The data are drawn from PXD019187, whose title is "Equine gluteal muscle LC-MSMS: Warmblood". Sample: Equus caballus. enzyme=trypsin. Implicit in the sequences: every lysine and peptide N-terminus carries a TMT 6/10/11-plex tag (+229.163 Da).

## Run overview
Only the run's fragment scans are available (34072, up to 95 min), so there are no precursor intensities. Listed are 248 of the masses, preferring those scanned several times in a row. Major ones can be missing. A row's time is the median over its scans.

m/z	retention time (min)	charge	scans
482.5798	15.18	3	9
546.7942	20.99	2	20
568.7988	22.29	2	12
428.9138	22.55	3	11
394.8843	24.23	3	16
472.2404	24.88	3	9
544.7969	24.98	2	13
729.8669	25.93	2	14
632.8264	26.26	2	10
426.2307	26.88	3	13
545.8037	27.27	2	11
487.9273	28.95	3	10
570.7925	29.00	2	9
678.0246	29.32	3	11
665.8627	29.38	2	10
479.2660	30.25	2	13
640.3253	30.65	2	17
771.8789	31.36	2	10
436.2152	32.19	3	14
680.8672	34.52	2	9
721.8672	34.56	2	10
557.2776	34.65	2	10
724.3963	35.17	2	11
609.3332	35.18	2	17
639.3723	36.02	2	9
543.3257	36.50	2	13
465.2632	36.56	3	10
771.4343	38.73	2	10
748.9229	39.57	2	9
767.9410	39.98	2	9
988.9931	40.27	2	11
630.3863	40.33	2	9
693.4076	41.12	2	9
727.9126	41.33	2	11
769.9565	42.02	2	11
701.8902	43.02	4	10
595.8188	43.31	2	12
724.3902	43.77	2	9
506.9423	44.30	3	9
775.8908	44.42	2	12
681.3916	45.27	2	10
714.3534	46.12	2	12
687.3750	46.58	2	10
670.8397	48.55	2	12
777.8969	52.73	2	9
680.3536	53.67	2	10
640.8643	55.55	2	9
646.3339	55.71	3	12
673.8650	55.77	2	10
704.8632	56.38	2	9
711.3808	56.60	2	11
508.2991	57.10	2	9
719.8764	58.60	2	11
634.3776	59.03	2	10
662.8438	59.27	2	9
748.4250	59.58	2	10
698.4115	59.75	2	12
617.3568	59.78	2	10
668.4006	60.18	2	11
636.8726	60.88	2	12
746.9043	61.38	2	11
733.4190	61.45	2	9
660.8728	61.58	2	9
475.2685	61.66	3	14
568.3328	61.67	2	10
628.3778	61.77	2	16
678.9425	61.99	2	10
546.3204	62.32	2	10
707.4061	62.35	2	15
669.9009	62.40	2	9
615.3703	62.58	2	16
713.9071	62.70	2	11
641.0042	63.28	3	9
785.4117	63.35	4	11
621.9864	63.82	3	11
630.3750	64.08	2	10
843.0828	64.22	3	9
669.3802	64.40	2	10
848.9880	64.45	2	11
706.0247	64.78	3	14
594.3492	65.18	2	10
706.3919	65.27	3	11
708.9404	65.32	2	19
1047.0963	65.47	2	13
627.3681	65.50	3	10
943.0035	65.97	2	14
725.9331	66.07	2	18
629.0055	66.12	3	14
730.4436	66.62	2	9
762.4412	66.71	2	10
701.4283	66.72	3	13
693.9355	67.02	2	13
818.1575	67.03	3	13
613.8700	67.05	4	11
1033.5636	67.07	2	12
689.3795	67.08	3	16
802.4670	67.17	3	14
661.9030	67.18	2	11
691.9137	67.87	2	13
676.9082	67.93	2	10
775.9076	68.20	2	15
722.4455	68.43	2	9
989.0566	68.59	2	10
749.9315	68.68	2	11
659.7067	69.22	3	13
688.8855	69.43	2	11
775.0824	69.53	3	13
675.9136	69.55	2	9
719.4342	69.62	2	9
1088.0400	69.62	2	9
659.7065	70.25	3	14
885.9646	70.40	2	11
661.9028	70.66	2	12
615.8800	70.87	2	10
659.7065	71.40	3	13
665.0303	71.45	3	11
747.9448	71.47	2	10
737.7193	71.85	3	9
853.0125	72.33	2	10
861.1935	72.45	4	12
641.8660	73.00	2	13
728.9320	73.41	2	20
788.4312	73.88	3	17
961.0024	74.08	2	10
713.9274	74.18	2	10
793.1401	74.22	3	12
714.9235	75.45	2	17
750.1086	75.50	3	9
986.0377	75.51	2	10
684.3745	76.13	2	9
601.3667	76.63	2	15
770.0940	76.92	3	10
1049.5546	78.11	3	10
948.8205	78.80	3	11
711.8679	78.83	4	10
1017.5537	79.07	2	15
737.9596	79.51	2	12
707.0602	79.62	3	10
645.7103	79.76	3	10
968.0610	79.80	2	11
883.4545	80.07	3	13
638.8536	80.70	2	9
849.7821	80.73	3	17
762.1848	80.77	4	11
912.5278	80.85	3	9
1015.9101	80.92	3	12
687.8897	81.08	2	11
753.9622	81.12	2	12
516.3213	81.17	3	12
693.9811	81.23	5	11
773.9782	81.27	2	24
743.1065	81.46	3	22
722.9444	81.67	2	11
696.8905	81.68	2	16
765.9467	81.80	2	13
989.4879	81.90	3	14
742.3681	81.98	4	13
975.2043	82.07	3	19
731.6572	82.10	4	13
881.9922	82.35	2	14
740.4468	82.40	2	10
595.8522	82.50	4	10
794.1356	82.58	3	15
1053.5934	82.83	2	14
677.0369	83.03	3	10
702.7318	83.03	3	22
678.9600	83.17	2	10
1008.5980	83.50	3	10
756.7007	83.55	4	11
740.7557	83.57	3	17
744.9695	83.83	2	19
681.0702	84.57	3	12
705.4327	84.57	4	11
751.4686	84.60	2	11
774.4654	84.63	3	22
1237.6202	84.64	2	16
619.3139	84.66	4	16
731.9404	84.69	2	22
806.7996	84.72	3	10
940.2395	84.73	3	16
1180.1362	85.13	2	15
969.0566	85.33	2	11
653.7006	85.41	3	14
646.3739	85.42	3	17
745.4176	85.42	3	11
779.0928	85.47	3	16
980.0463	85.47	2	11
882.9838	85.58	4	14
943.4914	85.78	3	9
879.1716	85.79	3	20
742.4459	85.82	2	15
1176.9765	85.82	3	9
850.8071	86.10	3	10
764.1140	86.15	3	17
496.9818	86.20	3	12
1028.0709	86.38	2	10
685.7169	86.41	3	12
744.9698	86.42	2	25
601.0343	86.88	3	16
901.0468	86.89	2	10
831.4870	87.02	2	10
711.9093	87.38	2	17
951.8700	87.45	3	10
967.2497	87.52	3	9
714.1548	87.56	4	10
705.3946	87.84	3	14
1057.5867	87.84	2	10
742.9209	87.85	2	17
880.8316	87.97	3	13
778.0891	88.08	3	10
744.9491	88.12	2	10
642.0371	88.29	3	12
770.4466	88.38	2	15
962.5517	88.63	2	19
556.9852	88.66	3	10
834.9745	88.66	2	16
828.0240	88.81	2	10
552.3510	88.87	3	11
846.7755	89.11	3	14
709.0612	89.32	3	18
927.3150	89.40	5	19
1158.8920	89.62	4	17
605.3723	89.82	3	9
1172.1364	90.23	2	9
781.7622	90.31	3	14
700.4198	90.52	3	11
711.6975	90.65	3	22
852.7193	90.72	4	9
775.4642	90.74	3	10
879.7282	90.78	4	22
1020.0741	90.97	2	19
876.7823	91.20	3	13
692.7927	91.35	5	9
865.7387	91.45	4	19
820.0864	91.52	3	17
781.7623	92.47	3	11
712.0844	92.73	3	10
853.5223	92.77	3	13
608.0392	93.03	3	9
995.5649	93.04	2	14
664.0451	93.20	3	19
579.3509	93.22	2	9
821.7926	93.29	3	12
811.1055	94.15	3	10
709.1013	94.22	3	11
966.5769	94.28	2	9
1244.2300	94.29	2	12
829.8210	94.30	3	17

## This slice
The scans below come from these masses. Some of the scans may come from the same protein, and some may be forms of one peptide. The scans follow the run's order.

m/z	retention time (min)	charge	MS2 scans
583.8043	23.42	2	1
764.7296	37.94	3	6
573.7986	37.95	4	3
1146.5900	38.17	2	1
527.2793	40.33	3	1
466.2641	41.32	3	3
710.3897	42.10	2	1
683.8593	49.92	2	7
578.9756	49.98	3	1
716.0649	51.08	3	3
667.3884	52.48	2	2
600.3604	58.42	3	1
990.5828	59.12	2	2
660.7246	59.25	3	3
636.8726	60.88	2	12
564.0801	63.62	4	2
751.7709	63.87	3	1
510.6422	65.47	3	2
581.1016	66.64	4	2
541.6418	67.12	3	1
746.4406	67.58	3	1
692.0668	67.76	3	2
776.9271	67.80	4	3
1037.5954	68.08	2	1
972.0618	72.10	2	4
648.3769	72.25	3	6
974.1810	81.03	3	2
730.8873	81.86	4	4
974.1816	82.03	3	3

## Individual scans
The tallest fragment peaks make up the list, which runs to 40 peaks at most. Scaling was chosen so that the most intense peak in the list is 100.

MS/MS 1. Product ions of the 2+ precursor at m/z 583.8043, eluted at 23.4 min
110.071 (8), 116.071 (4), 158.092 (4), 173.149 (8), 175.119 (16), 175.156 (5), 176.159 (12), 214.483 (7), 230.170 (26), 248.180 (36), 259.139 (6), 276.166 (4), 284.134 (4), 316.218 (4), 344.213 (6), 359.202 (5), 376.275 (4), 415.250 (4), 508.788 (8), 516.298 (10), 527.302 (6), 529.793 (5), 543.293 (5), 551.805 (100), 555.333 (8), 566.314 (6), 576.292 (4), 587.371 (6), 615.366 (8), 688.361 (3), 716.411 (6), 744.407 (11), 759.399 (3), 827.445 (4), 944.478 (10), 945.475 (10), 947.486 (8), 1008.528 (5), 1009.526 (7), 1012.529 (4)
Ion assignments:
ion	m/z
y1-NH3	158.092
y1	175.119
tag ion	230.170
y2-NH3	259.139
y2	276.166
a1	316.218
b1	344.213
y3-CH4SO	359.202
b2	415.250
b3	516.298
prec-CH4SO++	551.805
a4	587.371
b4	615.366
y6-CH4SO	688.361
a5	716.411
b5	744.407
y7-CH4SO	759.399
b6-CH4SO	827.445
Top hit: NATVEM[Oxidation]TR (almost certain)
Source protein: Mothers against decapentaplegic homolog (SMAD2, A0A9L0RBE1)

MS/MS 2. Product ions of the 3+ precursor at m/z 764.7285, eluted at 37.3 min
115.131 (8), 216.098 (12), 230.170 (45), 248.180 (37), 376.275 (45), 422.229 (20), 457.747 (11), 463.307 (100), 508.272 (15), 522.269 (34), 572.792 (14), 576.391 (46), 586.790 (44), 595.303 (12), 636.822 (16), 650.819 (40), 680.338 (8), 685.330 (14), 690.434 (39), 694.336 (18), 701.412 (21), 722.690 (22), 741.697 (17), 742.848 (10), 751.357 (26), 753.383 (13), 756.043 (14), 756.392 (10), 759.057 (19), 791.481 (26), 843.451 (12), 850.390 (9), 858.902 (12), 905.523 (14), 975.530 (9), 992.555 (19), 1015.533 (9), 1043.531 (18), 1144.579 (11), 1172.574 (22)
Ion assignments:
ion	m/z
int(QS)	216.098
tag ion	230.170
y1	376.275
b5++	422.229
b6++	457.747
y2	463.307
b7++	522.269
y3	576.391
b8++	586.790
b9++	650.819
b10-H2O++	685.330
y4	690.434
b10++	694.336
b11-NH3++	742.848
b11++	751.357
prec-NH3+++	759.057
y5	791.481
b5	843.451
b13-NH3++	850.390
b13++	858.902
y6	905.523
y7-NH3	975.530
y7	992.555
a7	1015.533
b7	1043.531
a8	1144.579
b8	1172.574
Top hit: RQAEEAEEQSNTNLSK (almost certain)
Source protein: Myosin-2 (MYH2, Q8MJV1)

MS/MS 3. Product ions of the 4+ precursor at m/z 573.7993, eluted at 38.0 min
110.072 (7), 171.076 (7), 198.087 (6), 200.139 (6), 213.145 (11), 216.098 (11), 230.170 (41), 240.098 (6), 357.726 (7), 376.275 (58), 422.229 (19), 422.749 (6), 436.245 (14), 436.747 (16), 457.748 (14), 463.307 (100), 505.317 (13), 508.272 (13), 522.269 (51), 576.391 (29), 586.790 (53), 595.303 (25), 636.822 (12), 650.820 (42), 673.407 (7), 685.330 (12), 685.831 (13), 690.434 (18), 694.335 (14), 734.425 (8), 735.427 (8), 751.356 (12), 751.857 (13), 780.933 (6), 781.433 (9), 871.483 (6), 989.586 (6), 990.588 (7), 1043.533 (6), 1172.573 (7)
The same neutral mass as scan 2, at another charge. Shared peaks include that scan's b8++, b9++, b10++, b11++, y1, y2, y3 and y4.
Ion assignments:
ion	m/z
int(QS-H2O)	198.087
int(QS)	216.098
tag ion	230.170
y1	376.275
b5++	422.229
b6++	457.748
y2	463.307
b7++	522.269
y3	576.391
b8++	586.790
b9++	650.820
y4-NH3	673.407
b10-H2O++	685.330
b10-H2O++ isotope	685.831
y4	690.434
b10++	694.335
b11++	751.356
b11++ isotope	751.857
b7	1043.533
b8	1172.573
Top hit: RQAEEAEEQSNTNLSK (almost certain)
Source protein: Myosin-2 (MYH2, Q8MJV1)

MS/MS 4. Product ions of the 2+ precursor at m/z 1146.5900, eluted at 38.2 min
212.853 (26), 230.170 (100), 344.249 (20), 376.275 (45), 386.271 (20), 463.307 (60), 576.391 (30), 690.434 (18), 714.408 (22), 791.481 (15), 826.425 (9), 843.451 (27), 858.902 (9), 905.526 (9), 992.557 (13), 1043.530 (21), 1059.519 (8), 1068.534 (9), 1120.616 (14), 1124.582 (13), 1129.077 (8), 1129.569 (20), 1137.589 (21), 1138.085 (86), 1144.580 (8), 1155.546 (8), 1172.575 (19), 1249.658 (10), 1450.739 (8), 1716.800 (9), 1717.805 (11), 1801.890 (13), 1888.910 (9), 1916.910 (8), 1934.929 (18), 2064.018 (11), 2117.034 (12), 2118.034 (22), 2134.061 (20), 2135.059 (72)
Same neutral mass as scan 2, at another charge. Shared peaks include scan 2's b13++, y1, y2, y3, y4, y5, y6 and y7.
Ion assignments:
ion	m/z
tag ion	230.170
y1	376.275
b1	386.271
y2	463.307
y3	576.391
y4	690.434
b4	714.408
y5	791.481
b5-NH3	826.425
b5	843.451
b13++	858.902
y6	905.526
y7	992.557
b7	1043.530
y8	1120.616
prec-H2O++	1137.589
prec-NH3++	1138.085
a8	1144.580
b8-NH3	1155.546
b8	1172.575
y9	1249.658
b13	1716.800
b13 isotope	1717.805
y15-H2O	1888.910
b15	1916.910
Top hit: RQAEEAEEQSNTNLSK (almost certain)
Source protein: Myosin-2 (MYH2, Q8MJV1)

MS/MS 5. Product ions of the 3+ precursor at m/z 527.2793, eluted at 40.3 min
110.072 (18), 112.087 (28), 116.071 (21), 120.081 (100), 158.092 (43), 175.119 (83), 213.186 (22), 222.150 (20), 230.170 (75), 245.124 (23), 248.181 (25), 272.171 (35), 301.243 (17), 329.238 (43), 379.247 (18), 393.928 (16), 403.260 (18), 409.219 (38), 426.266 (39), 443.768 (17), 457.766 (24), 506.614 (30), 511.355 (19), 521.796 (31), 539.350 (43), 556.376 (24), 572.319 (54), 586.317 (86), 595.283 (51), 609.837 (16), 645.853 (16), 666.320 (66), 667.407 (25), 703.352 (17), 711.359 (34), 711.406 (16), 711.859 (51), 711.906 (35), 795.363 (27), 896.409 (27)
Ion assignments:
ion	m/z
immonium R-NH3	112.087
immonium F	120.081
y1-NH3	158.092
y1	175.119
b2++	222.150
tag ion	230.170
y2-NH3	245.124
y3	409.219
b2-NH3	426.266
b6++	457.766
b8++	521.796
b3-NH3	539.350
b3	556.376
b9++	586.317
y5	595.283
y6	666.320
b4-NH3	667.407
y7	795.363
y8	896.409
Top hit: GRLQTEAGEFSR (almost certain)
Source protein: Myosin-2 (MYH2, Q8MJV1)

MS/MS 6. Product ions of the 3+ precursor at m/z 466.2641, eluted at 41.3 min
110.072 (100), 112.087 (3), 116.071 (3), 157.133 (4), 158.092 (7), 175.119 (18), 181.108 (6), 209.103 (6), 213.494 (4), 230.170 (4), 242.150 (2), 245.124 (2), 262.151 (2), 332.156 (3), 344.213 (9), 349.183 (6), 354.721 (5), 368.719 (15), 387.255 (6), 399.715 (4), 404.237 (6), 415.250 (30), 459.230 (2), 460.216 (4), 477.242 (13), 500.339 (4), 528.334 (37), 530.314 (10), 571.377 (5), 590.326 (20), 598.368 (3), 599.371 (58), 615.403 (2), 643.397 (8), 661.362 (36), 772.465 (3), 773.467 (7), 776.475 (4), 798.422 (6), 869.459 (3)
Ion assignments:
ion	m/z
immonium H	110.072
immonium R-NH3	112.087
y1-NH3	158.092
y1	175.119
int(AH-CO)	181.108
int(AH)	209.103
tag ion	230.170
int(LQ)	242.150
y2-NH3	245.124
y2	262.151
y3-NH3	332.156
b1	344.213
y3	349.183
b5++	368.719
a2	387.255
y7++	399.715
b6++	404.237
b2	415.250
y4-H2O	459.230
y4-NH3	460.216
y4	477.242
a3	500.339
b3	528.334
a4	571.377
y5	590.326
b4	599.371
y6	661.362
y7	798.422
y8	869.459
Top hit: NALAHALQSSR (almost certain)
Source protein: Myosin-2 (MYH2, Q8MJV1)

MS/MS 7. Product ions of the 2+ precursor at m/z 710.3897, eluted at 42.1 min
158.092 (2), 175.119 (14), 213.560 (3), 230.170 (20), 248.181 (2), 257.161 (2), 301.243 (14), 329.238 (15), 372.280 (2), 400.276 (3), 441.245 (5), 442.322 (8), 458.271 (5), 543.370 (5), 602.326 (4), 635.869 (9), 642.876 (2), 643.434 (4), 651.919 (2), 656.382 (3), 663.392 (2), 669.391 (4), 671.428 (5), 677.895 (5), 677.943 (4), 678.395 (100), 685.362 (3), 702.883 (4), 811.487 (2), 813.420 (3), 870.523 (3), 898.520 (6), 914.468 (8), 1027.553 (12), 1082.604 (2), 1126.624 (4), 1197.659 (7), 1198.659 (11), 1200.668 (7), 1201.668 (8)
Ion assignments:
ion	m/z
y1-NH3	158.092
y1	175.119
tag ion	230.170
y2-NH3	257.161
a1	301.243
b1	329.238
y4-NH3	441.245
b2	442.322
y4	458.271
b3	543.370
y6	602.326
a4	643.434
b4	671.428
prec-CH4SO++	678.395
y7-CH4SO	685.362
b6-CH4SO	811.487
y8-CH4SO	813.420
b7-CH4SO	898.520
y9-CH4SO	914.468
y10-CH4SO	1027.553
b9-CH4SO	1082.604
Top hit: VLTQM[Oxidation]GSPSVR (almost certain)
Source protein: Mothers against decapentaplegic homolog (SMAD2, A0A9L0RBE1)

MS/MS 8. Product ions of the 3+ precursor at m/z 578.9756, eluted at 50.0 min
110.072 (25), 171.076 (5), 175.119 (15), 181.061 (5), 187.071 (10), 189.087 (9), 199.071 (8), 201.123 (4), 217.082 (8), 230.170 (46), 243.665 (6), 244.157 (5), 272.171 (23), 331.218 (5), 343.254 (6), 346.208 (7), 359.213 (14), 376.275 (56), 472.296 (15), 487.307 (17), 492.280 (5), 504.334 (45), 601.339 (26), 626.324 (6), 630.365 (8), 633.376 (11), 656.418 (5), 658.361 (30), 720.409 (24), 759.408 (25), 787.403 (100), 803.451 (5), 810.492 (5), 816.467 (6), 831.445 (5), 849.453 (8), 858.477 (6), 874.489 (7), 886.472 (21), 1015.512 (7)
Ion assignments:
ion	m/z
int(EG)	187.071
int(ES-CO)	189.087
int(ES-H2O)	199.071
int(ES)	217.082
tag ion	230.170
y2-NH3++	244.157
a1	331.218
b1	359.213
y1	376.275
b2	472.296
y2-NH3	487.307
y2	504.334
b3	601.339
a4	630.365
y3	633.376
b4	658.361
y4	720.409
a5	759.408
b5	787.403
y5-H2O	831.445
y5	849.453
a6	858.477
b6	886.472
b7	1015.512
Top hit: ELEGEVESEQK (almost certain)
Source protein: Myosin-2 (MYH2, Q8MJV1)

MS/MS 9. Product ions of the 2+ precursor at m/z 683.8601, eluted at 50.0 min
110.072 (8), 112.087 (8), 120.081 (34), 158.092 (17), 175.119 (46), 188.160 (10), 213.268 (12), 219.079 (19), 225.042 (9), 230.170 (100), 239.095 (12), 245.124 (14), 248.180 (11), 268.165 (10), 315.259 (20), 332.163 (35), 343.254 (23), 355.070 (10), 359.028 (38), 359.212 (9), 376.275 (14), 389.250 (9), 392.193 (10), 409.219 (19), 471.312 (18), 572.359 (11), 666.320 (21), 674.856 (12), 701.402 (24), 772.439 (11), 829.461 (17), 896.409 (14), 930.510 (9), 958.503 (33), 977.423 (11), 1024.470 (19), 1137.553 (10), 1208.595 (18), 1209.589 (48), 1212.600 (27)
Against scan 5, the neutral mass is about 213.11 Da lighter. Recurring here: scan 5's y1, y3, y6 and y8.
Ion assignments:
ion	m/z
immonium R-NH3	112.087
immonium F	120.081
y1-NH3	158.092
y1	175.119
tag ion	230.170
y2-NH3	245.124
a1	315.259
b1	343.254
y3-NH3	392.193
y3	409.219
b2	471.312
b3	572.359
y6	666.320
prec-H2O++	674.856
b4	701.402
b5	772.439
b6	829.461
y8	896.409
a7	930.510
b7	958.503
y9	1024.470
Top hit: LQTEAGEFSR (almost certain)
Source protein: Myosin-2 (MYH2, Q8MJV1)

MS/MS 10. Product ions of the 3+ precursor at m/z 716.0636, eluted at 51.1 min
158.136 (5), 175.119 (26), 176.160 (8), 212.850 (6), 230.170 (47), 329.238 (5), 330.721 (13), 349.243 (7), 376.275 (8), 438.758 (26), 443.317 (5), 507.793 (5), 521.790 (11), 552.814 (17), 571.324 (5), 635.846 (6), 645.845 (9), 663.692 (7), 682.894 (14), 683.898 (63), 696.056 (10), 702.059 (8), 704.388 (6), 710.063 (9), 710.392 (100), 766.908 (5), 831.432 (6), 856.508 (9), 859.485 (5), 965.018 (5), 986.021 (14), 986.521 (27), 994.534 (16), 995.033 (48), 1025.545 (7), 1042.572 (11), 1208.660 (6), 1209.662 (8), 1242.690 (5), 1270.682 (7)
Ion assignments:
ion	m/z
y1	175.119
tag ion	230.170
b1	329.238
y3++	330.721
y5++	438.758
b7++	521.790
y7++	552.814
b8++	571.324
b9++	635.846
y9++	645.845
prec-H2O+++	710.063
prec-NH3+++	710.392
y11++	766.908
y12++	831.432
b5	856.508
y5-NH3	859.485
b7-NH3	1025.545
b7	1042.572
a9	1242.690
b9	1270.682
Top hit: VRELEGEVESEQKR (almost certain)
Source protein: Myosin-2 (MYH2, Q8MJV1)

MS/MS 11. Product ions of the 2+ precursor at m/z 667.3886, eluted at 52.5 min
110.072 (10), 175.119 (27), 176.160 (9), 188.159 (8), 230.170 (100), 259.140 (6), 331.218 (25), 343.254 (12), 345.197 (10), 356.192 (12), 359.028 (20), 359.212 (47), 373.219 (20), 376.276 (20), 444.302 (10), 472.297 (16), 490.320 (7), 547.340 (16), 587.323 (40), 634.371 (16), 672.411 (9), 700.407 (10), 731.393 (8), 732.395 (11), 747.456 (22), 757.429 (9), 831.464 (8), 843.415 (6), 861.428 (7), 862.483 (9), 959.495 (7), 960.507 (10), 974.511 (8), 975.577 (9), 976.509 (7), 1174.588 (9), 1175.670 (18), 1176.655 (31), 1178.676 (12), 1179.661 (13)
Ion assignments:
ion	m/z
tag ion	230.170
a1	331.218
b1	359.212
y1	376.276
a2	444.302
b2	472.297
y2	490.320
b3	587.323
y4	634.371
a4	672.411
b4	700.407
y5	747.456
b5	757.429
y6	862.483
Top hit: ELDLGSNK (almost certain)
Source protein: Ribonuclease inhibitor (RNH1, A0A3Q2GW51)

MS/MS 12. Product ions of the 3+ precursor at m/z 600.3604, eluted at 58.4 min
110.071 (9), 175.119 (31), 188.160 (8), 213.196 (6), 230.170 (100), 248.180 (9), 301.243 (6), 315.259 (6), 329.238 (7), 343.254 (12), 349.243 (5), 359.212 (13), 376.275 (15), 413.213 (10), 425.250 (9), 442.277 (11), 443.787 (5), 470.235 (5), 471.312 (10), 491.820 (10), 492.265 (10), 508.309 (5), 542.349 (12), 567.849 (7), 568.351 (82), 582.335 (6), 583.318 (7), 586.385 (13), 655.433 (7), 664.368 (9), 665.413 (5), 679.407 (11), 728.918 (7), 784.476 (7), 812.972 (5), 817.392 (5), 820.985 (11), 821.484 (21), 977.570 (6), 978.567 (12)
Ion assignments:
ion	m/z
y1	175.119
tag ion	230.170
a1	315.259
b1	343.254
y4-NH3	425.250
y4	442.277
y6++	443.787
b2	471.312
y7++	508.309
b3	542.349
b4	655.433
b8++	679.407
y11++	728.918
b5	784.476
Top hit: LQALEESKPGLR (almost certain)
Source protein: Ribonuclease inhibitor (RNH1, A0A3Q2GW51)

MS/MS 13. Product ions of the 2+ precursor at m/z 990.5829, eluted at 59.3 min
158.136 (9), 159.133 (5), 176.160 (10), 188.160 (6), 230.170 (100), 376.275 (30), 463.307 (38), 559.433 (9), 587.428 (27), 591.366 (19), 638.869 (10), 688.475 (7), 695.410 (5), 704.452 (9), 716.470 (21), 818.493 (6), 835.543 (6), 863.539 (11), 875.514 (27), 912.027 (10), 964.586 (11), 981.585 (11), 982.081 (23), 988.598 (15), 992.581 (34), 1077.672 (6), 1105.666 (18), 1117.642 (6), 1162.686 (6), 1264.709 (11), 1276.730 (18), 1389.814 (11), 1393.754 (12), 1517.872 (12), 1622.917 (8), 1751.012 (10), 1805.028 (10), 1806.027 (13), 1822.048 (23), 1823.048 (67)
Ion assignments:
ion	m/z
tag ion	230.170
y1	376.275
y2	463.307
a1	559.433
b1	587.428
y3	591.366
b7++	638.869
a2	688.475
b8++	695.410
y4	704.452
b2	716.470
y5	818.493
a3	835.543
b3	863.539
y6	875.514
a4	964.586
prec-H2O++	981.585
prec-NH3++	982.081
y7	988.598
b4	992.581
a5	1077.672
b5	1105.666
y8	1117.642
b6	1162.686
y9	1264.709
b7	1276.730
b8	1389.814
y10	1393.754
b9	1517.872
Top hit: KEFEIGNLQSK (almost certain)
Source protein: Myosin-2 (MYH2, Q8MJV1)

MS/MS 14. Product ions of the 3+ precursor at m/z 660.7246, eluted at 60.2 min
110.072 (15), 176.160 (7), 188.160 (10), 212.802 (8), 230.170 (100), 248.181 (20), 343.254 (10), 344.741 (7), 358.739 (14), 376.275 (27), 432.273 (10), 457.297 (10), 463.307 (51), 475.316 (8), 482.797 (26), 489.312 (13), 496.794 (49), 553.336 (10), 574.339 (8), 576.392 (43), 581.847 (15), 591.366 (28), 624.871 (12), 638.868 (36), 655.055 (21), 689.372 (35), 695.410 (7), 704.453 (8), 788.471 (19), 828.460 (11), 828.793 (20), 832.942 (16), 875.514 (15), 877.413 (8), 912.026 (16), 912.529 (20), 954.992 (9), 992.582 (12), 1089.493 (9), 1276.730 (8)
The same neutral mass as scan 13, at another charge. The peaks in common include that scan's b7, b7++, b8++, y1, y2, y3, y4 and y6.
Ion assignments:
ion	m/z
tag ion	230.170
b2++	358.739
y1	376.275
b3++	432.273
y2	463.307
b4++	496.794
b5++	553.336
y3-NH3	574.339
b6++	581.847
y3	591.366
b7++	638.868
prec-NH3+++	655.055
b8++	695.410
y4	704.453
y6	875.514
b4	992.582
b7	1276.730
Top hit: KEFEIGNLQSK (almost certain)
Source protein: Myosin-2 (MYH2, Q8MJV1)

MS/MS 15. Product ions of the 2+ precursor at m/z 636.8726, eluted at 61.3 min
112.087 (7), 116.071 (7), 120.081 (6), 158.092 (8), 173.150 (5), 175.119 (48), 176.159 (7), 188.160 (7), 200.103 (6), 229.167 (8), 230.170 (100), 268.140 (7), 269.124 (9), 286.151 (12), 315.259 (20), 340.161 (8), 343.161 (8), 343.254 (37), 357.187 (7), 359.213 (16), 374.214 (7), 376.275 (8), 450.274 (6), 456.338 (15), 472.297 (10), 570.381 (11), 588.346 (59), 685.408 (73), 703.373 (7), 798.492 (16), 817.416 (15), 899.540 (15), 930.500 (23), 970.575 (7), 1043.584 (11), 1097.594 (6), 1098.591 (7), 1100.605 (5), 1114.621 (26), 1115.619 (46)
Ion assignments:
ion	m/z
immonium R-NH3	112.087
y1-NH3	158.092
y1	175.119
int(AQ)	200.103
tag ion	230.170
y2-NH3	286.151
a1	315.259
int(IND)	343.161
b1	343.254
y3-NH3	357.187
y3	374.214
b2	456.338
b3	570.381
y5	588.346
b4	685.408
y6	703.373
b5	798.492
y7	817.416
b6	899.540
y8	930.500
b7	970.575
Top hit: LINDLTAQR (almost certain)
Source protein: Myosin-2 (MYH2, Q8MJV1)

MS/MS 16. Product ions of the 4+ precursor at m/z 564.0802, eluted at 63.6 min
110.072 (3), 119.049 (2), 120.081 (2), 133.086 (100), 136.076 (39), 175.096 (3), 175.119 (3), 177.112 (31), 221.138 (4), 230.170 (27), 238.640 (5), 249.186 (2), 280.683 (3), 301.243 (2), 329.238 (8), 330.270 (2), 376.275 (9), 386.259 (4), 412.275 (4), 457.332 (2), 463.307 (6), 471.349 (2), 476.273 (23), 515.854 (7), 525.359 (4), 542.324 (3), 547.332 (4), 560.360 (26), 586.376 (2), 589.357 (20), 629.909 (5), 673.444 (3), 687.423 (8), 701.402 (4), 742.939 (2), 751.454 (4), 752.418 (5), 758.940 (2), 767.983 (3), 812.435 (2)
Ion assignments:
ion	m/z
immonium Y	136.076
tag ion	230.170
y3++	280.683
a1	301.243
b1	329.238
y1	376.275
b2-CH4SO	412.275
int(VK)	457.332
y2	463.307
int(KL)	471.349
b2	476.273
y5++	515.854
b3-CH4SO	525.359
y3	560.360
int(EVK)	586.376
b3	589.357
y7++	629.909
y4	673.444
y8++	687.423
int(DEVK)	701.402
y9-NH3++	742.939
y9++	751.454
b4	752.418
Top hit: VM[Oxidation]IYQDEVKLPSK (almost certain)
Source protein: Caveolae associated protein 1 (CAVIN1, F7CS30)

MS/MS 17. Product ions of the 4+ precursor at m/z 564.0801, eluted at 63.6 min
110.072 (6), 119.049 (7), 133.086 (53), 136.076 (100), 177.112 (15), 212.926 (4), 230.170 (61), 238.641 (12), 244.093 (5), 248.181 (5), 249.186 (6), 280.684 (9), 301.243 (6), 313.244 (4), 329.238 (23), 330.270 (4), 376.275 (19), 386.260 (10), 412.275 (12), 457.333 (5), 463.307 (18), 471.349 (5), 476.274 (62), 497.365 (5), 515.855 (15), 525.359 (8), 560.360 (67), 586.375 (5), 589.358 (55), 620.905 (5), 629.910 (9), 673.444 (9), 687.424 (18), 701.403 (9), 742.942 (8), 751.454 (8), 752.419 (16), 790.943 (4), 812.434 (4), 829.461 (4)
Same precursor as scan 16 and at about the same time. Recurring here: that scan's y2, y3, y3++, y4, y5++, y7++, y8++ and y9++.
Ion assignments:
ion	m/z
immonium Y	136.076
tag ion	230.170
int(QD)	244.093
y3++	280.684
a1	301.243
b1	329.238
y1	376.275
b2-CH4SO	412.275
int(VK)	457.333
y2	463.307
int(KL)	471.349
b2	476.274
y5++	515.855
b3-CH4SO	525.359
y3	560.360
int(EVK)	586.375
b3	589.358
y7-H2O++	620.905
y7++	629.910
y4	673.444
y8++	687.424
int(DEVK)	701.403
y9-NH3++	742.942
y9++	751.454
b4	752.419
b9++	790.943
Top hit: VM[Oxidation]IYQDEVKLPSK (almost certain)
Source protein: Caveolae associated protein 1 (CAVIN1, F7CS30)

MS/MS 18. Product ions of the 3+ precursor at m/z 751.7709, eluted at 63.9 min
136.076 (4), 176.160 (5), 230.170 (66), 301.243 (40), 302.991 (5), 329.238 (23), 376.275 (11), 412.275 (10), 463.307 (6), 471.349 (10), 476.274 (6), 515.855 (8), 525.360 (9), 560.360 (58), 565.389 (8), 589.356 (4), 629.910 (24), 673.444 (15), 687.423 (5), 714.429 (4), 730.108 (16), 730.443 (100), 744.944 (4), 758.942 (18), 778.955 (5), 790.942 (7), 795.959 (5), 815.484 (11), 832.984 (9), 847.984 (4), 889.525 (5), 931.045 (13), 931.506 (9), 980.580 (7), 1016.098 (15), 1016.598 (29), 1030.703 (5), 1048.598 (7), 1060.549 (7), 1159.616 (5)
Same neutral mass as scan 17, at another charge and at about the same time. Recurring here: that scan's b9++, y1, y2, y3, y4, y5++, y7++ and y8++.
Ion assignments:
ion	m/z
immonium Y	136.076
tag ion	230.170
a1	301.243
b1	329.238
y1	376.275
b2-CH4SO	412.275
y2	463.307
b2	476.274
y5++	515.855
b3-CH4SO	525.360
y3	560.360
y6++	565.389
b3	589.356
y7++	629.910
y4	673.444
y8++	687.423
prec-CH4SO+++	730.443
b9++	790.942
y10++	832.984
y11++	889.525
b6-CH4SO	931.506
y5	1030.703
b7-CH4SO	1060.549
b8-CH4SO	1159.616
Top hit: VM[Oxidation]IYQDEVKLPSK (almost certain)
Source protein: Caveolae associated protein 1 (CAVIN1, F7CS30)

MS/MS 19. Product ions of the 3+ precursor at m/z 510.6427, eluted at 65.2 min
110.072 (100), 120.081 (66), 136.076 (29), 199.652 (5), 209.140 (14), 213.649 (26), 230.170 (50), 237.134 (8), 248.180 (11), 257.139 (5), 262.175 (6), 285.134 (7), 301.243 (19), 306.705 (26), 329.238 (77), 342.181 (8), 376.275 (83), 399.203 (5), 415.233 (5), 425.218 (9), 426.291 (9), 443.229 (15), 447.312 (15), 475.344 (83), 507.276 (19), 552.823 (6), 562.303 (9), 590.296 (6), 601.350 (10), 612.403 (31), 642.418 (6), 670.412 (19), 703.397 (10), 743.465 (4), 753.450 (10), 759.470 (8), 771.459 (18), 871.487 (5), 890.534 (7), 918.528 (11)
Ion assignments:
ion	m/z
immonium H	110.072
immonium F	120.081
int(HV-CO)	209.140
tag ion	230.170
int(HV)	237.134
int(FH-CO)	257.139
int(FH)	285.134
a1	301.243
y3++	306.705
b1	329.238
int(PPF)	342.181
y1	376.275
b2	426.291
int(PPFT)	443.229
y2	475.344
y7++	552.823
int(PPFTF)	590.296
y8++	601.350
y3	612.403
a4	642.418
b4	670.412
a5	743.465
b5-H2O	753.450
y4	759.470
b5	771.459
a6	890.534
b6	918.528
Top hit: VPPFTFHVK (almost certain)
Source protein: Caveolae associated protein 1 (CAVIN1, F7CS30)

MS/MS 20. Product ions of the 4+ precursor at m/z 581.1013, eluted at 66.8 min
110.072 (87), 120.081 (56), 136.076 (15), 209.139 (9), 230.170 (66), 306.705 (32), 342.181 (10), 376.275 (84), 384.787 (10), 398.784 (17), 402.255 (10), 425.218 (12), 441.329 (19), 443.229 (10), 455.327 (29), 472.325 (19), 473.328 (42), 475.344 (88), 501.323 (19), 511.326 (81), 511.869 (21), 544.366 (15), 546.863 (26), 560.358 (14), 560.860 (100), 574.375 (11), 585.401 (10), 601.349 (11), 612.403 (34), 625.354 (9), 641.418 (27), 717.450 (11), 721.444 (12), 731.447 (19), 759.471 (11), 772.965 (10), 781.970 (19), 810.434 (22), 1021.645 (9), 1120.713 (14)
Compared with scan 19, the neutral mass is about 791.47 Da heavier. Recurring here: scan 19's y1, y2, y3, y3++, y4 and y8++. Moved by the same mass: scan 19's b1 to 1120.713 (b6 here).
Ion assignments:
ion	m/z
immonium H	110.072
immonium F	120.081
immonium Y	136.076
tag ion	230.170
y3++	306.705
int(PPF)	342.181
y1	376.275
b2	402.255
int(PPFT)	443.229
a3	473.328
y2	475.344
b3	501.323
b5++	511.326
b6++	560.860
y8++	601.349
y3	612.403
int(YKVP)	717.450
b9++	731.447
y4	759.471
b10-H2O++	772.965
b10++	781.970
b5	1021.645
b6	1120.713
Top hit: TAVYKVPPFTFHVK (almost certain)
Source protein: Caveolae associated protein 1 (CAVIN1, F7CS30)

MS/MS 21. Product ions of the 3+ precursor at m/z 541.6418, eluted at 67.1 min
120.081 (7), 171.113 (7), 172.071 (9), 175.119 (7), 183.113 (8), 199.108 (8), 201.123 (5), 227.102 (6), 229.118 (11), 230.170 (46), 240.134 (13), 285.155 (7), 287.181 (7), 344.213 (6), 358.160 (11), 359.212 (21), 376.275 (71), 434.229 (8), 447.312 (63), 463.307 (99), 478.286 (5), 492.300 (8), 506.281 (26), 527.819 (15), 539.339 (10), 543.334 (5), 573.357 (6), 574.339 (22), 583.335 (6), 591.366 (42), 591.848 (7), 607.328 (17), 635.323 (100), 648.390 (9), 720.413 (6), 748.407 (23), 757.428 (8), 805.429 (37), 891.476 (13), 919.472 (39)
Compared with scan 13, this peptide measures about 357.25 Da lighter. Shared peaks include that scan's y1, y2 and y3. Shifted by that mass: scan 13's b3 to 506.281 (b2 here), b4 to 635.323 (b3 here), b5 to 748.407 (b4 here), b6 to 805.429 (b5 here), b7 to 919.472 (b6 here).
Ion assignments:
ion	m/z
immonium F	120.081
int(IG)	171.113
int(GN)	172.071
tag ion	230.170
int(IGN)	285.155
y3-H2O++	287.181
y4-NH3++	344.213
b1	359.212
y1	376.275
y2	463.307
a2	478.286
b2	506.281
y3-H2O	573.357
y3-NH3	574.339
y3	591.366
a3	607.328
b3	635.323
a4	720.413
b4	748.407
b5	805.429
a6	891.476
b6	919.472
Top hit: EFEIGNLQSK (almost certain)
Source protein: Myosin-2 (MYH2, Q8MJV1)

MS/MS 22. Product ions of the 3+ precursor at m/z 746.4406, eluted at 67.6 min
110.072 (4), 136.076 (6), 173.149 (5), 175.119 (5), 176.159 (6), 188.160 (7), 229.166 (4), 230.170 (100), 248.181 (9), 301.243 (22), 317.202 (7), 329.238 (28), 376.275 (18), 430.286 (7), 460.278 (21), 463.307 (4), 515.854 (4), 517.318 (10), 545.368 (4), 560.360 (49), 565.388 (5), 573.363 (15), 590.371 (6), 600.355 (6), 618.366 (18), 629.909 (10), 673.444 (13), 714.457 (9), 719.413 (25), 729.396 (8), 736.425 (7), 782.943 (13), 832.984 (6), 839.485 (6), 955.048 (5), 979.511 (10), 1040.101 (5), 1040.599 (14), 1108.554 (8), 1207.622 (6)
Relative to scan 18, this peptide measures about 15.99 Da lighter. The peaks in common include that scan's y1, y2, y3, y4, y5++, y6++, y7++ and y10++. Moved by the same mass, divided by the ion's charge: that scan's b2 to 460.278, b3 to 573.363, b9++ to 782.943.
Ion assignments:
ion	m/z
immonium Y	136.076
tag ion	230.170
a1	301.243
b1	329.238
y1	376.275
b2	460.278
y2	463.307
y5++	515.854
a3	545.368
y3	560.360
y6++	565.388
b3	573.363
y7++	629.909
y4	673.444
b4	736.425
b9++	782.943
y10++	832.984
b10++	839.485
y12++	955.048
b6	979.511
b7	1108.554
b8	1207.622
Top hit: VMIYQDEVKLPSK (almost certain)
Source protein: Caveolae associated protein 1 (CAVIN1, F7CS30)

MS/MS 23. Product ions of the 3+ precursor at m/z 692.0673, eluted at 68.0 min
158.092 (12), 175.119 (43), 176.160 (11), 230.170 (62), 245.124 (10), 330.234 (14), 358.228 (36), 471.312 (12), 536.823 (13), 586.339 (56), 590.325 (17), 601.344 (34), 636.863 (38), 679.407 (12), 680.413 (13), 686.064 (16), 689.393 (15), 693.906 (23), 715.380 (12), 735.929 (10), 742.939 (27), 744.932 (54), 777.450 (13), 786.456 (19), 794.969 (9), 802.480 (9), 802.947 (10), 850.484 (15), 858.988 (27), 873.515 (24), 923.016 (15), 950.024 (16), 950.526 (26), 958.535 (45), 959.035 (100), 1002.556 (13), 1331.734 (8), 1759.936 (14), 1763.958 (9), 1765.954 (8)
Ion assignments:
ion	m/z
y1-NH3	158.092
y1	175.119
tag ion	230.170
y2-NH3	245.124
a1	330.234
b1	358.228
b2	471.312
b5++	536.823
b3	586.339
y5	590.325
b6++	601.344
b7++	636.863
y10++	680.413
prec-H2O+++	686.064
y6	689.393
b4	715.380
y11-H2O++	735.929
b9++	742.939
y11++	744.932
b10-H2O++	777.450
b10++	786.456
y7	802.480
b11++	850.484
y13++	858.988
y8	873.515
y9	1002.556
Top hit: QLDEKEALVSQLSR (almost certain)
Source protein: Myosin-2 (MYH2, Q8MJV1)

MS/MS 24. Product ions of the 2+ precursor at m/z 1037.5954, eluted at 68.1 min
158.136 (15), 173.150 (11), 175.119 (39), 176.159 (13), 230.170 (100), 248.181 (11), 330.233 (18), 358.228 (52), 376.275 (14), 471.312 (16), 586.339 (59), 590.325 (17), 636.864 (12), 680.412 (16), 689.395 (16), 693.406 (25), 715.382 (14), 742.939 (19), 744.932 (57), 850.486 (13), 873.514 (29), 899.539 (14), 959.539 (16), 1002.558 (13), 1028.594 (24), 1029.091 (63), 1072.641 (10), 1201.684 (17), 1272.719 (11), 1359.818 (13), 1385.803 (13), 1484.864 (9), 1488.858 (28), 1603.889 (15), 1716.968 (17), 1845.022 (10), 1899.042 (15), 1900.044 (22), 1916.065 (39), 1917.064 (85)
Same neutral mass as scan 23, in a different charge state and at about the same time. The peaks in common include scan 23's b11++, y1, y5, y6, y8, y9, y10++ and y11++.
Ion assignments:
ion	m/z
y1	175.119
tag ion	230.170
a1	330.233
b1	358.228
b2	471.312
b3	586.339
y5	590.325
b7++	636.864
y10++	680.412
y6	689.395
b8++	693.406
b4	715.382
b9++	742.939
y11++	744.932
b11++	850.486
y8	873.514
y9	1002.558
prec-H2O++	1028.594
prec-NH3++	1029.091
b5	1072.641
b6	1201.684
b7	1272.719
y10	1359.818
b8	1385.803
b9	1484.864
y11	1488.858
y12	1603.889
y13	1716.968
Top hit: QLDEKEALVSQLSR (almost certain)
Source protein: Myosin-2 (MYH2, Q8MJV1)

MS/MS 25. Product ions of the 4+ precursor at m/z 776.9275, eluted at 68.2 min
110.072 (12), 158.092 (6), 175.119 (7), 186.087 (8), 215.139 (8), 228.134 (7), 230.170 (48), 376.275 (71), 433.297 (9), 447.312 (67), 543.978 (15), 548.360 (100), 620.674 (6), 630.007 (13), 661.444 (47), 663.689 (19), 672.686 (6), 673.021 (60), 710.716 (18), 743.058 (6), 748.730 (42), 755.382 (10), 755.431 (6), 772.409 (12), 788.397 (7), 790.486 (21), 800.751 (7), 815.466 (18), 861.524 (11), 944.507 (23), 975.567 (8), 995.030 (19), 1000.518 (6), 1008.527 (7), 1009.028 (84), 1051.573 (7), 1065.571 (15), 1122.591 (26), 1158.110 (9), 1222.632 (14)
Ion assignments:
ion	m/z
int(NA-CO)	158.092
int(NA)	186.087
int(LT)	215.139
int(IN)	228.134
tag ion	230.170
y1	376.275
y2	447.312
b10+++	543.978
y3	548.360
b12+++	630.007
y4	661.444
b13+++	673.021
b14+++	710.716
b15+++	748.730
b16+++	772.409
y5	790.486
b10++	815.466
y6	861.524
b12++	944.507
y7	975.567
b13-NH3++	1000.518
b13++	1009.028
b14++	1065.571
b15++	1122.591
b16++	1158.110
b17++	1222.632
Top hit: IKEVTERAEDEEEINAELTAK (almost certain)
Source protein: Myosin-2 (MYH2, Q8MJV1)

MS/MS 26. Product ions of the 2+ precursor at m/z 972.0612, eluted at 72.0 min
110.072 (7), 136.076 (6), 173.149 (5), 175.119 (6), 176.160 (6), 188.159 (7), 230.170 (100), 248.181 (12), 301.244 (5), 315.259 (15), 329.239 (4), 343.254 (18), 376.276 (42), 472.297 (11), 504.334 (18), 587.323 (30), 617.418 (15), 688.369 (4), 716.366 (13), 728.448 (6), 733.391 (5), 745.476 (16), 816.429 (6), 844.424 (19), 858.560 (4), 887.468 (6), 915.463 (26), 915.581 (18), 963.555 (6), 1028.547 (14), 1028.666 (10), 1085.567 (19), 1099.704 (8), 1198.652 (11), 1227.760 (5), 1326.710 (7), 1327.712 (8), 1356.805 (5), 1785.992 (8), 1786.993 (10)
Ion assignments:
ion	m/z
tag ion	230.170
a1	315.259
b1	343.254
y1	376.276
b2	472.297
y2	504.334
b3	587.323
y3	617.418
a4	688.369
b4	716.366
y4-NH3	728.448
y4	745.476
a5	816.429
b5	844.424
y5	858.560
a6	887.468
b6	915.463
y6	915.581
prec-NH3++	963.555
b7	1028.547
y7	1028.666
b8	1085.567
y8	1099.704
b9	1198.652
y9	1227.760
b10	1326.710
b10 isotope	1327.712
y10	1356.805
Top hit: IEDEQALGIQLQK (almost certain)
Source protein: Myosin-2 (MYH2, Q8MJV1)

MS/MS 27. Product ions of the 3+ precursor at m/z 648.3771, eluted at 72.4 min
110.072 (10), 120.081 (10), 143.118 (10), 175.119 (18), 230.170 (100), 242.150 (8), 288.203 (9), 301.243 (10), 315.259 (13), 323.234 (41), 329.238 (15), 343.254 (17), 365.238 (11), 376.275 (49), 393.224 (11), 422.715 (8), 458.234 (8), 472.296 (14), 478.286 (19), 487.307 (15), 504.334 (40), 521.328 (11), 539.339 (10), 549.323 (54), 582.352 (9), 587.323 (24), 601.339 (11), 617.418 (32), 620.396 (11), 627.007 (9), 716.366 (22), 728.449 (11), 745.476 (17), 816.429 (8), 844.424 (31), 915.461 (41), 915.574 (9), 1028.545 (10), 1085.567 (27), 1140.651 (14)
The same neutral mass as scan 26, at another charge and at about the same time. The peaks in common include that scan's b6, b7, b8, y1, y2, y3, y4 and y6.
Ion assignments:
ion	m/z
tag ion	230.170
int(IQ)	242.150
a1	315.259
b1	343.254
y1	376.275
b2	472.296
y2-NH3	487.307
y2	504.334
b3	587.323
y3	617.418
b4	716.366
y4-NH3	728.449
y4	745.476
a5	816.429
b5	844.424
b6	915.461
y6	915.574
b7	1028.545
b8	1085.567
Top hit: IEDEQALGIQLQK (almost certain)
Source protein: Myosin-2 (MYH2, Q8MJV1)

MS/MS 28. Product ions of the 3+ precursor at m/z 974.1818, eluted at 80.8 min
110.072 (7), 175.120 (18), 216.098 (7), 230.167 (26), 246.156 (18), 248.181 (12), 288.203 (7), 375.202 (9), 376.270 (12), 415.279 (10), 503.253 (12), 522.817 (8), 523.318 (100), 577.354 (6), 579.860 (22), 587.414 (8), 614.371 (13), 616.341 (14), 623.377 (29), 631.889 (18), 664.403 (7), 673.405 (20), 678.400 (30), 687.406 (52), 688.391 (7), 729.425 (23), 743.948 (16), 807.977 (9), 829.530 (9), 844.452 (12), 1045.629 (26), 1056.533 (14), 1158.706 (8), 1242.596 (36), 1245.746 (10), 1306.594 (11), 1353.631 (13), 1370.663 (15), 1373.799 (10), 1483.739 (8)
Ion assignments:
ion	m/z
y1	175.120
int(SQ)	216.098
y2	246.156
y3	375.202
b3++	415.279
y4	503.253
b5++	523.318
b6++	579.860
b7-H2O++	614.371
y5	616.341
b7++	623.377
b8-H2O++	678.400
b8++	687.406
y6	729.425
b9++	743.948
b10++	807.977
y7	844.452
b5	1045.629
y9-CH4SO	1056.533
b6	1158.706
y11-CH4SO	1242.596
b7	1245.746
y11	1306.594
y12-CH4SO	1370.663
b8	1373.799
y13-CH4SO	1483.739
Top hit: KLETDISQLQGEM[Oxidation]EDILQEAR (almost certain)
Source protein: Myosin-2 (MYH2, Q8MJV1)

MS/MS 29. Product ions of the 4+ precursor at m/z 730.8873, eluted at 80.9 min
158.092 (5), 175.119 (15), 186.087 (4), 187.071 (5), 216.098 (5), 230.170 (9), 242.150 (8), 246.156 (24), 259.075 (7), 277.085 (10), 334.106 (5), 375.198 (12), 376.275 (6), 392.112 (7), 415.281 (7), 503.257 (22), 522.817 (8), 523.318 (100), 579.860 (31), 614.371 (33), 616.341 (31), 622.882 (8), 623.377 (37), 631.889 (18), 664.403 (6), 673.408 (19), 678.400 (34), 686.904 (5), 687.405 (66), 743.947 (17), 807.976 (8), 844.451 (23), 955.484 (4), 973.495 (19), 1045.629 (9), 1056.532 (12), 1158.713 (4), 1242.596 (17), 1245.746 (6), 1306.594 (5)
Same neutral mass as scan 28, in a different charge state and at about the same time. Recurring here: that scan's b10++, y1, y2, y3, y4, y5, y7 and y11.
Ion assignments:
ion	m/z
y1-NH3	158.092
y1	175.119
int(QG)	186.087
int(GE)	187.071
int(SQ)	216.098
tag ion	230.170
int(QL)	242.150
y2	246.156
int(EM[Oxidation]-H2O)	259.075
int(EM[Oxidation])	277.085
int(GEM[Oxidation])	334.106
y3	375.198
int(M[Oxidation]ED)	392.112
b3++	415.281
y4	503.257
b5++	523.318
b6++	579.860
b7-H2O++	614.371
y5	616.341
b7++	623.377
b8-H2O++	678.400
b8++	687.405
b9++	743.947
b10++	807.976
y7	844.451
y8-H2O	955.484
y8	973.495
b5	1045.629
y9-CH4SO	1056.532
b6	1158.713
y11-CH4SO	1242.596
b7	1245.746
y11	1306.594
Top hit: KLETDISQLQGEM[Oxidation]EDILQEAR (almost certain)
Source protein: Myosin-2 (MYH2, Q8MJV1)

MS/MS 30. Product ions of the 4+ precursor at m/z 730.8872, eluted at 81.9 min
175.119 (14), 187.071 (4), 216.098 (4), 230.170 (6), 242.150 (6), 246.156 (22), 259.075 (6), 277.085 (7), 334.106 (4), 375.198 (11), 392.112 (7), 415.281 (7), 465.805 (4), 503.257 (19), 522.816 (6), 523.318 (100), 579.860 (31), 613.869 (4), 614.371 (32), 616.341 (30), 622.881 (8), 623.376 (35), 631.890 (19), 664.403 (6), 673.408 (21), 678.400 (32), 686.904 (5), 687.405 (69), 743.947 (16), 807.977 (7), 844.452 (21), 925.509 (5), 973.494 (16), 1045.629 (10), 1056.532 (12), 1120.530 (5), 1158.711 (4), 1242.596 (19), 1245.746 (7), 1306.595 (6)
The same precursor as scan 29. Recurring here: that scan's y1, y2, y3, y4, y5, y7, y8 and y11.
Ion assignments:
ion	m/z
y1	175.119
int(GE)	187.071
int(SQ)	216.098
tag ion	230.170
int(QL)	242.150
y2	246.156
int(EM[Oxidation]-H2O)	259.075
int(EM[Oxidation])	277.085
int(GEM[Oxidation])	334.106
y3	375.198
int(M[Oxidation]ED)	392.112
b3++	415.281
b4++	465.805
y4	503.257
b5++	523.318
b6++	579.860
b7-H2O++	614.371
y5	616.341
b7++	623.376
b8-H2O++	678.400
b8++	687.405
b9++	743.947
b10++	807.977
y7	844.452
y8	973.494
b5	1045.629
y9-CH4SO	1056.532
y9	1120.530
b6	1158.711
y11-CH4SO	1242.596
b7	1245.746
y11	1306.595
Top hit: KLETDISQLQGEM[Oxidation]EDILQEAR (almost certain)
Source protein: Myosin-2 (MYH2, Q8MJV1)

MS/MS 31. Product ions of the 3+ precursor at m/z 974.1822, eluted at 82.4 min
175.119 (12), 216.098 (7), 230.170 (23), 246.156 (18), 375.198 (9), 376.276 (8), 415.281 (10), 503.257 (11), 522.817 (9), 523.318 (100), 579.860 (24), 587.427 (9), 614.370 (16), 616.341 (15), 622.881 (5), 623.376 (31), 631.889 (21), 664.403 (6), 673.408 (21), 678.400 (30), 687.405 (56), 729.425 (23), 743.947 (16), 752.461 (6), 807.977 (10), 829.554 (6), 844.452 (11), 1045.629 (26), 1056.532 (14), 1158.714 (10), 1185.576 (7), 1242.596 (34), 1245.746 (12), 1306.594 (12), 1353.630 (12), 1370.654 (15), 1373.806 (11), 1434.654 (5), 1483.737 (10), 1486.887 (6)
The same precursor as scan 28, but 2 min later. The peaks in common include that scan's y1, y2, y3, y4, y5, y6, y7 and y11.
Ion assignments:
ion	m/z
y1	175.119
int(SQ)	216.098
tag ion	230.170
y2	246.156
y3	375.198
b3++	415.281
y4	503.257
b5++	523.318
b6++	579.860
b1	587.427
b7-H2O++	614.370
y5	616.341
b7++	623.376
b8-H2O++	678.400
b8++	687.405
y6	729.425
b9++	743.947
b10++	807.977
b3	829.554
y7	844.452
b5	1045.629
y9-CH4SO	1056.532
b6	1158.714
y10-CH4SO	1185.576
y11-CH4SO	1242.596
b7	1245.746
y11	1306.594
y12-CH4SO	1370.654
b8	1373.806
y12	1434.654
y13-CH4SO	1483.737
b9	1486.887
Top hit: KLETDISQLQGEM[Oxidation]EDILQEAR (almost certain)
Source protein: Myosin-2 (MYH2, Q8MJV1)

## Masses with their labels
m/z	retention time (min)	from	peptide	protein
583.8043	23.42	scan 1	NATVEM[Oxidation]TR	SMAD2
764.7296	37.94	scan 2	RQAEEAEEQSNTNLSK	MYH2
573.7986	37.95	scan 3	RQAEEAEEQSNTNLSK	MYH2
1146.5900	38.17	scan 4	RQAEEAEEQSNTNLSK	MYH2
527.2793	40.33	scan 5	GRLQTEAGEFSR	MYH2
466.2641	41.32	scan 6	NALAHALQSSR	MYH2
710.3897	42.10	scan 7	VLTQM[Oxidation]GSPSVR	SMAD2
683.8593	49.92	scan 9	LQTEAGEFSR	MYH2
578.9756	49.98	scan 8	ELEGEVESEQK	MYH2
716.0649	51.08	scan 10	VRELEGEVESEQKR	MYH2
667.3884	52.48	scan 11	ELDLGSNK	RNH1
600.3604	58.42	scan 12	LQALEESKPGLR	RNH1
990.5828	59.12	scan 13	KEFEIGNLQSK	MYH2
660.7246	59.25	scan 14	KEFEIGNLQSK	MYH2
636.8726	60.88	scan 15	LINDLTAQR	MYH2
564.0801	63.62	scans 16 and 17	VM[Oxidation]IYQDEVKLPSK	CAVIN1
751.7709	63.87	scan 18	VM[Oxidation]IYQDEVKLPSK	CAVIN1
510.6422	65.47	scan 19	VPPFTFHVK	CAVIN1
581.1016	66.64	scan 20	TAVYKVPPFTFHVK	CAVIN1
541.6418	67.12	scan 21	EFEIGNLQSK	MYH2
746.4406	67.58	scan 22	VMIYQDEVKLPSK	CAVIN1
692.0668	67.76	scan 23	QLDEKEALVSQLSR	MYH2
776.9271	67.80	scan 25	IKEVTERAEDEEEINAELTAK	MYH2
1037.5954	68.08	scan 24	QLDEKEALVSQLSR	MYH2
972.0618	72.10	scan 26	IEDEQALGIQLQK	MYH2
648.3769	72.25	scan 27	IEDEQALGIQLQK	MYH2
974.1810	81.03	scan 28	KLETDISQLQGEM[Oxidation]EDILQEAR	MYH2
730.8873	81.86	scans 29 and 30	KLETDISQLQGEM[Oxidation]EDILQEAR	MYH2
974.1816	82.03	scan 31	KLETDISQLQGEM[Oxidation]EDILQEAR	MYH2

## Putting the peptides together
- Scans 1 and 7: 2 peptides of Mothers against decapentaplegic homolog (SMAD2, A0A9L0RBE1). These scans cover residues 388-395 and 518-528 of its 533 residues.
- Scans 2, 3, 4, 5, 6, 8, 9, 10, 13, 14, 15, 21, 23, 24, 25, 26, 27, 28, 29, 30 and 31: 13 peptides of Myosin-2 (MYH2, Q8MJV1). These scans cover residues 921-941, 1085-1108, 1271-1305, 1329-1339, 1731-1751, 1821-1834 and 1882-1897 of its 1937 residues.
- Scans 11 and 12: 2 peptides of Ribonuclease inhibitor (RNH1, A0A3Q2GW51). These scans cover residues 453-460 and 669-680 of its 683 residues.
- Scans 16, 17, 18, 19, 20 and 22: 3 peptides of Caveolae associated protein 1 (CAVIN1, F7CS30). These scans cover residues 184-196 and 344-357 of its 421 residues.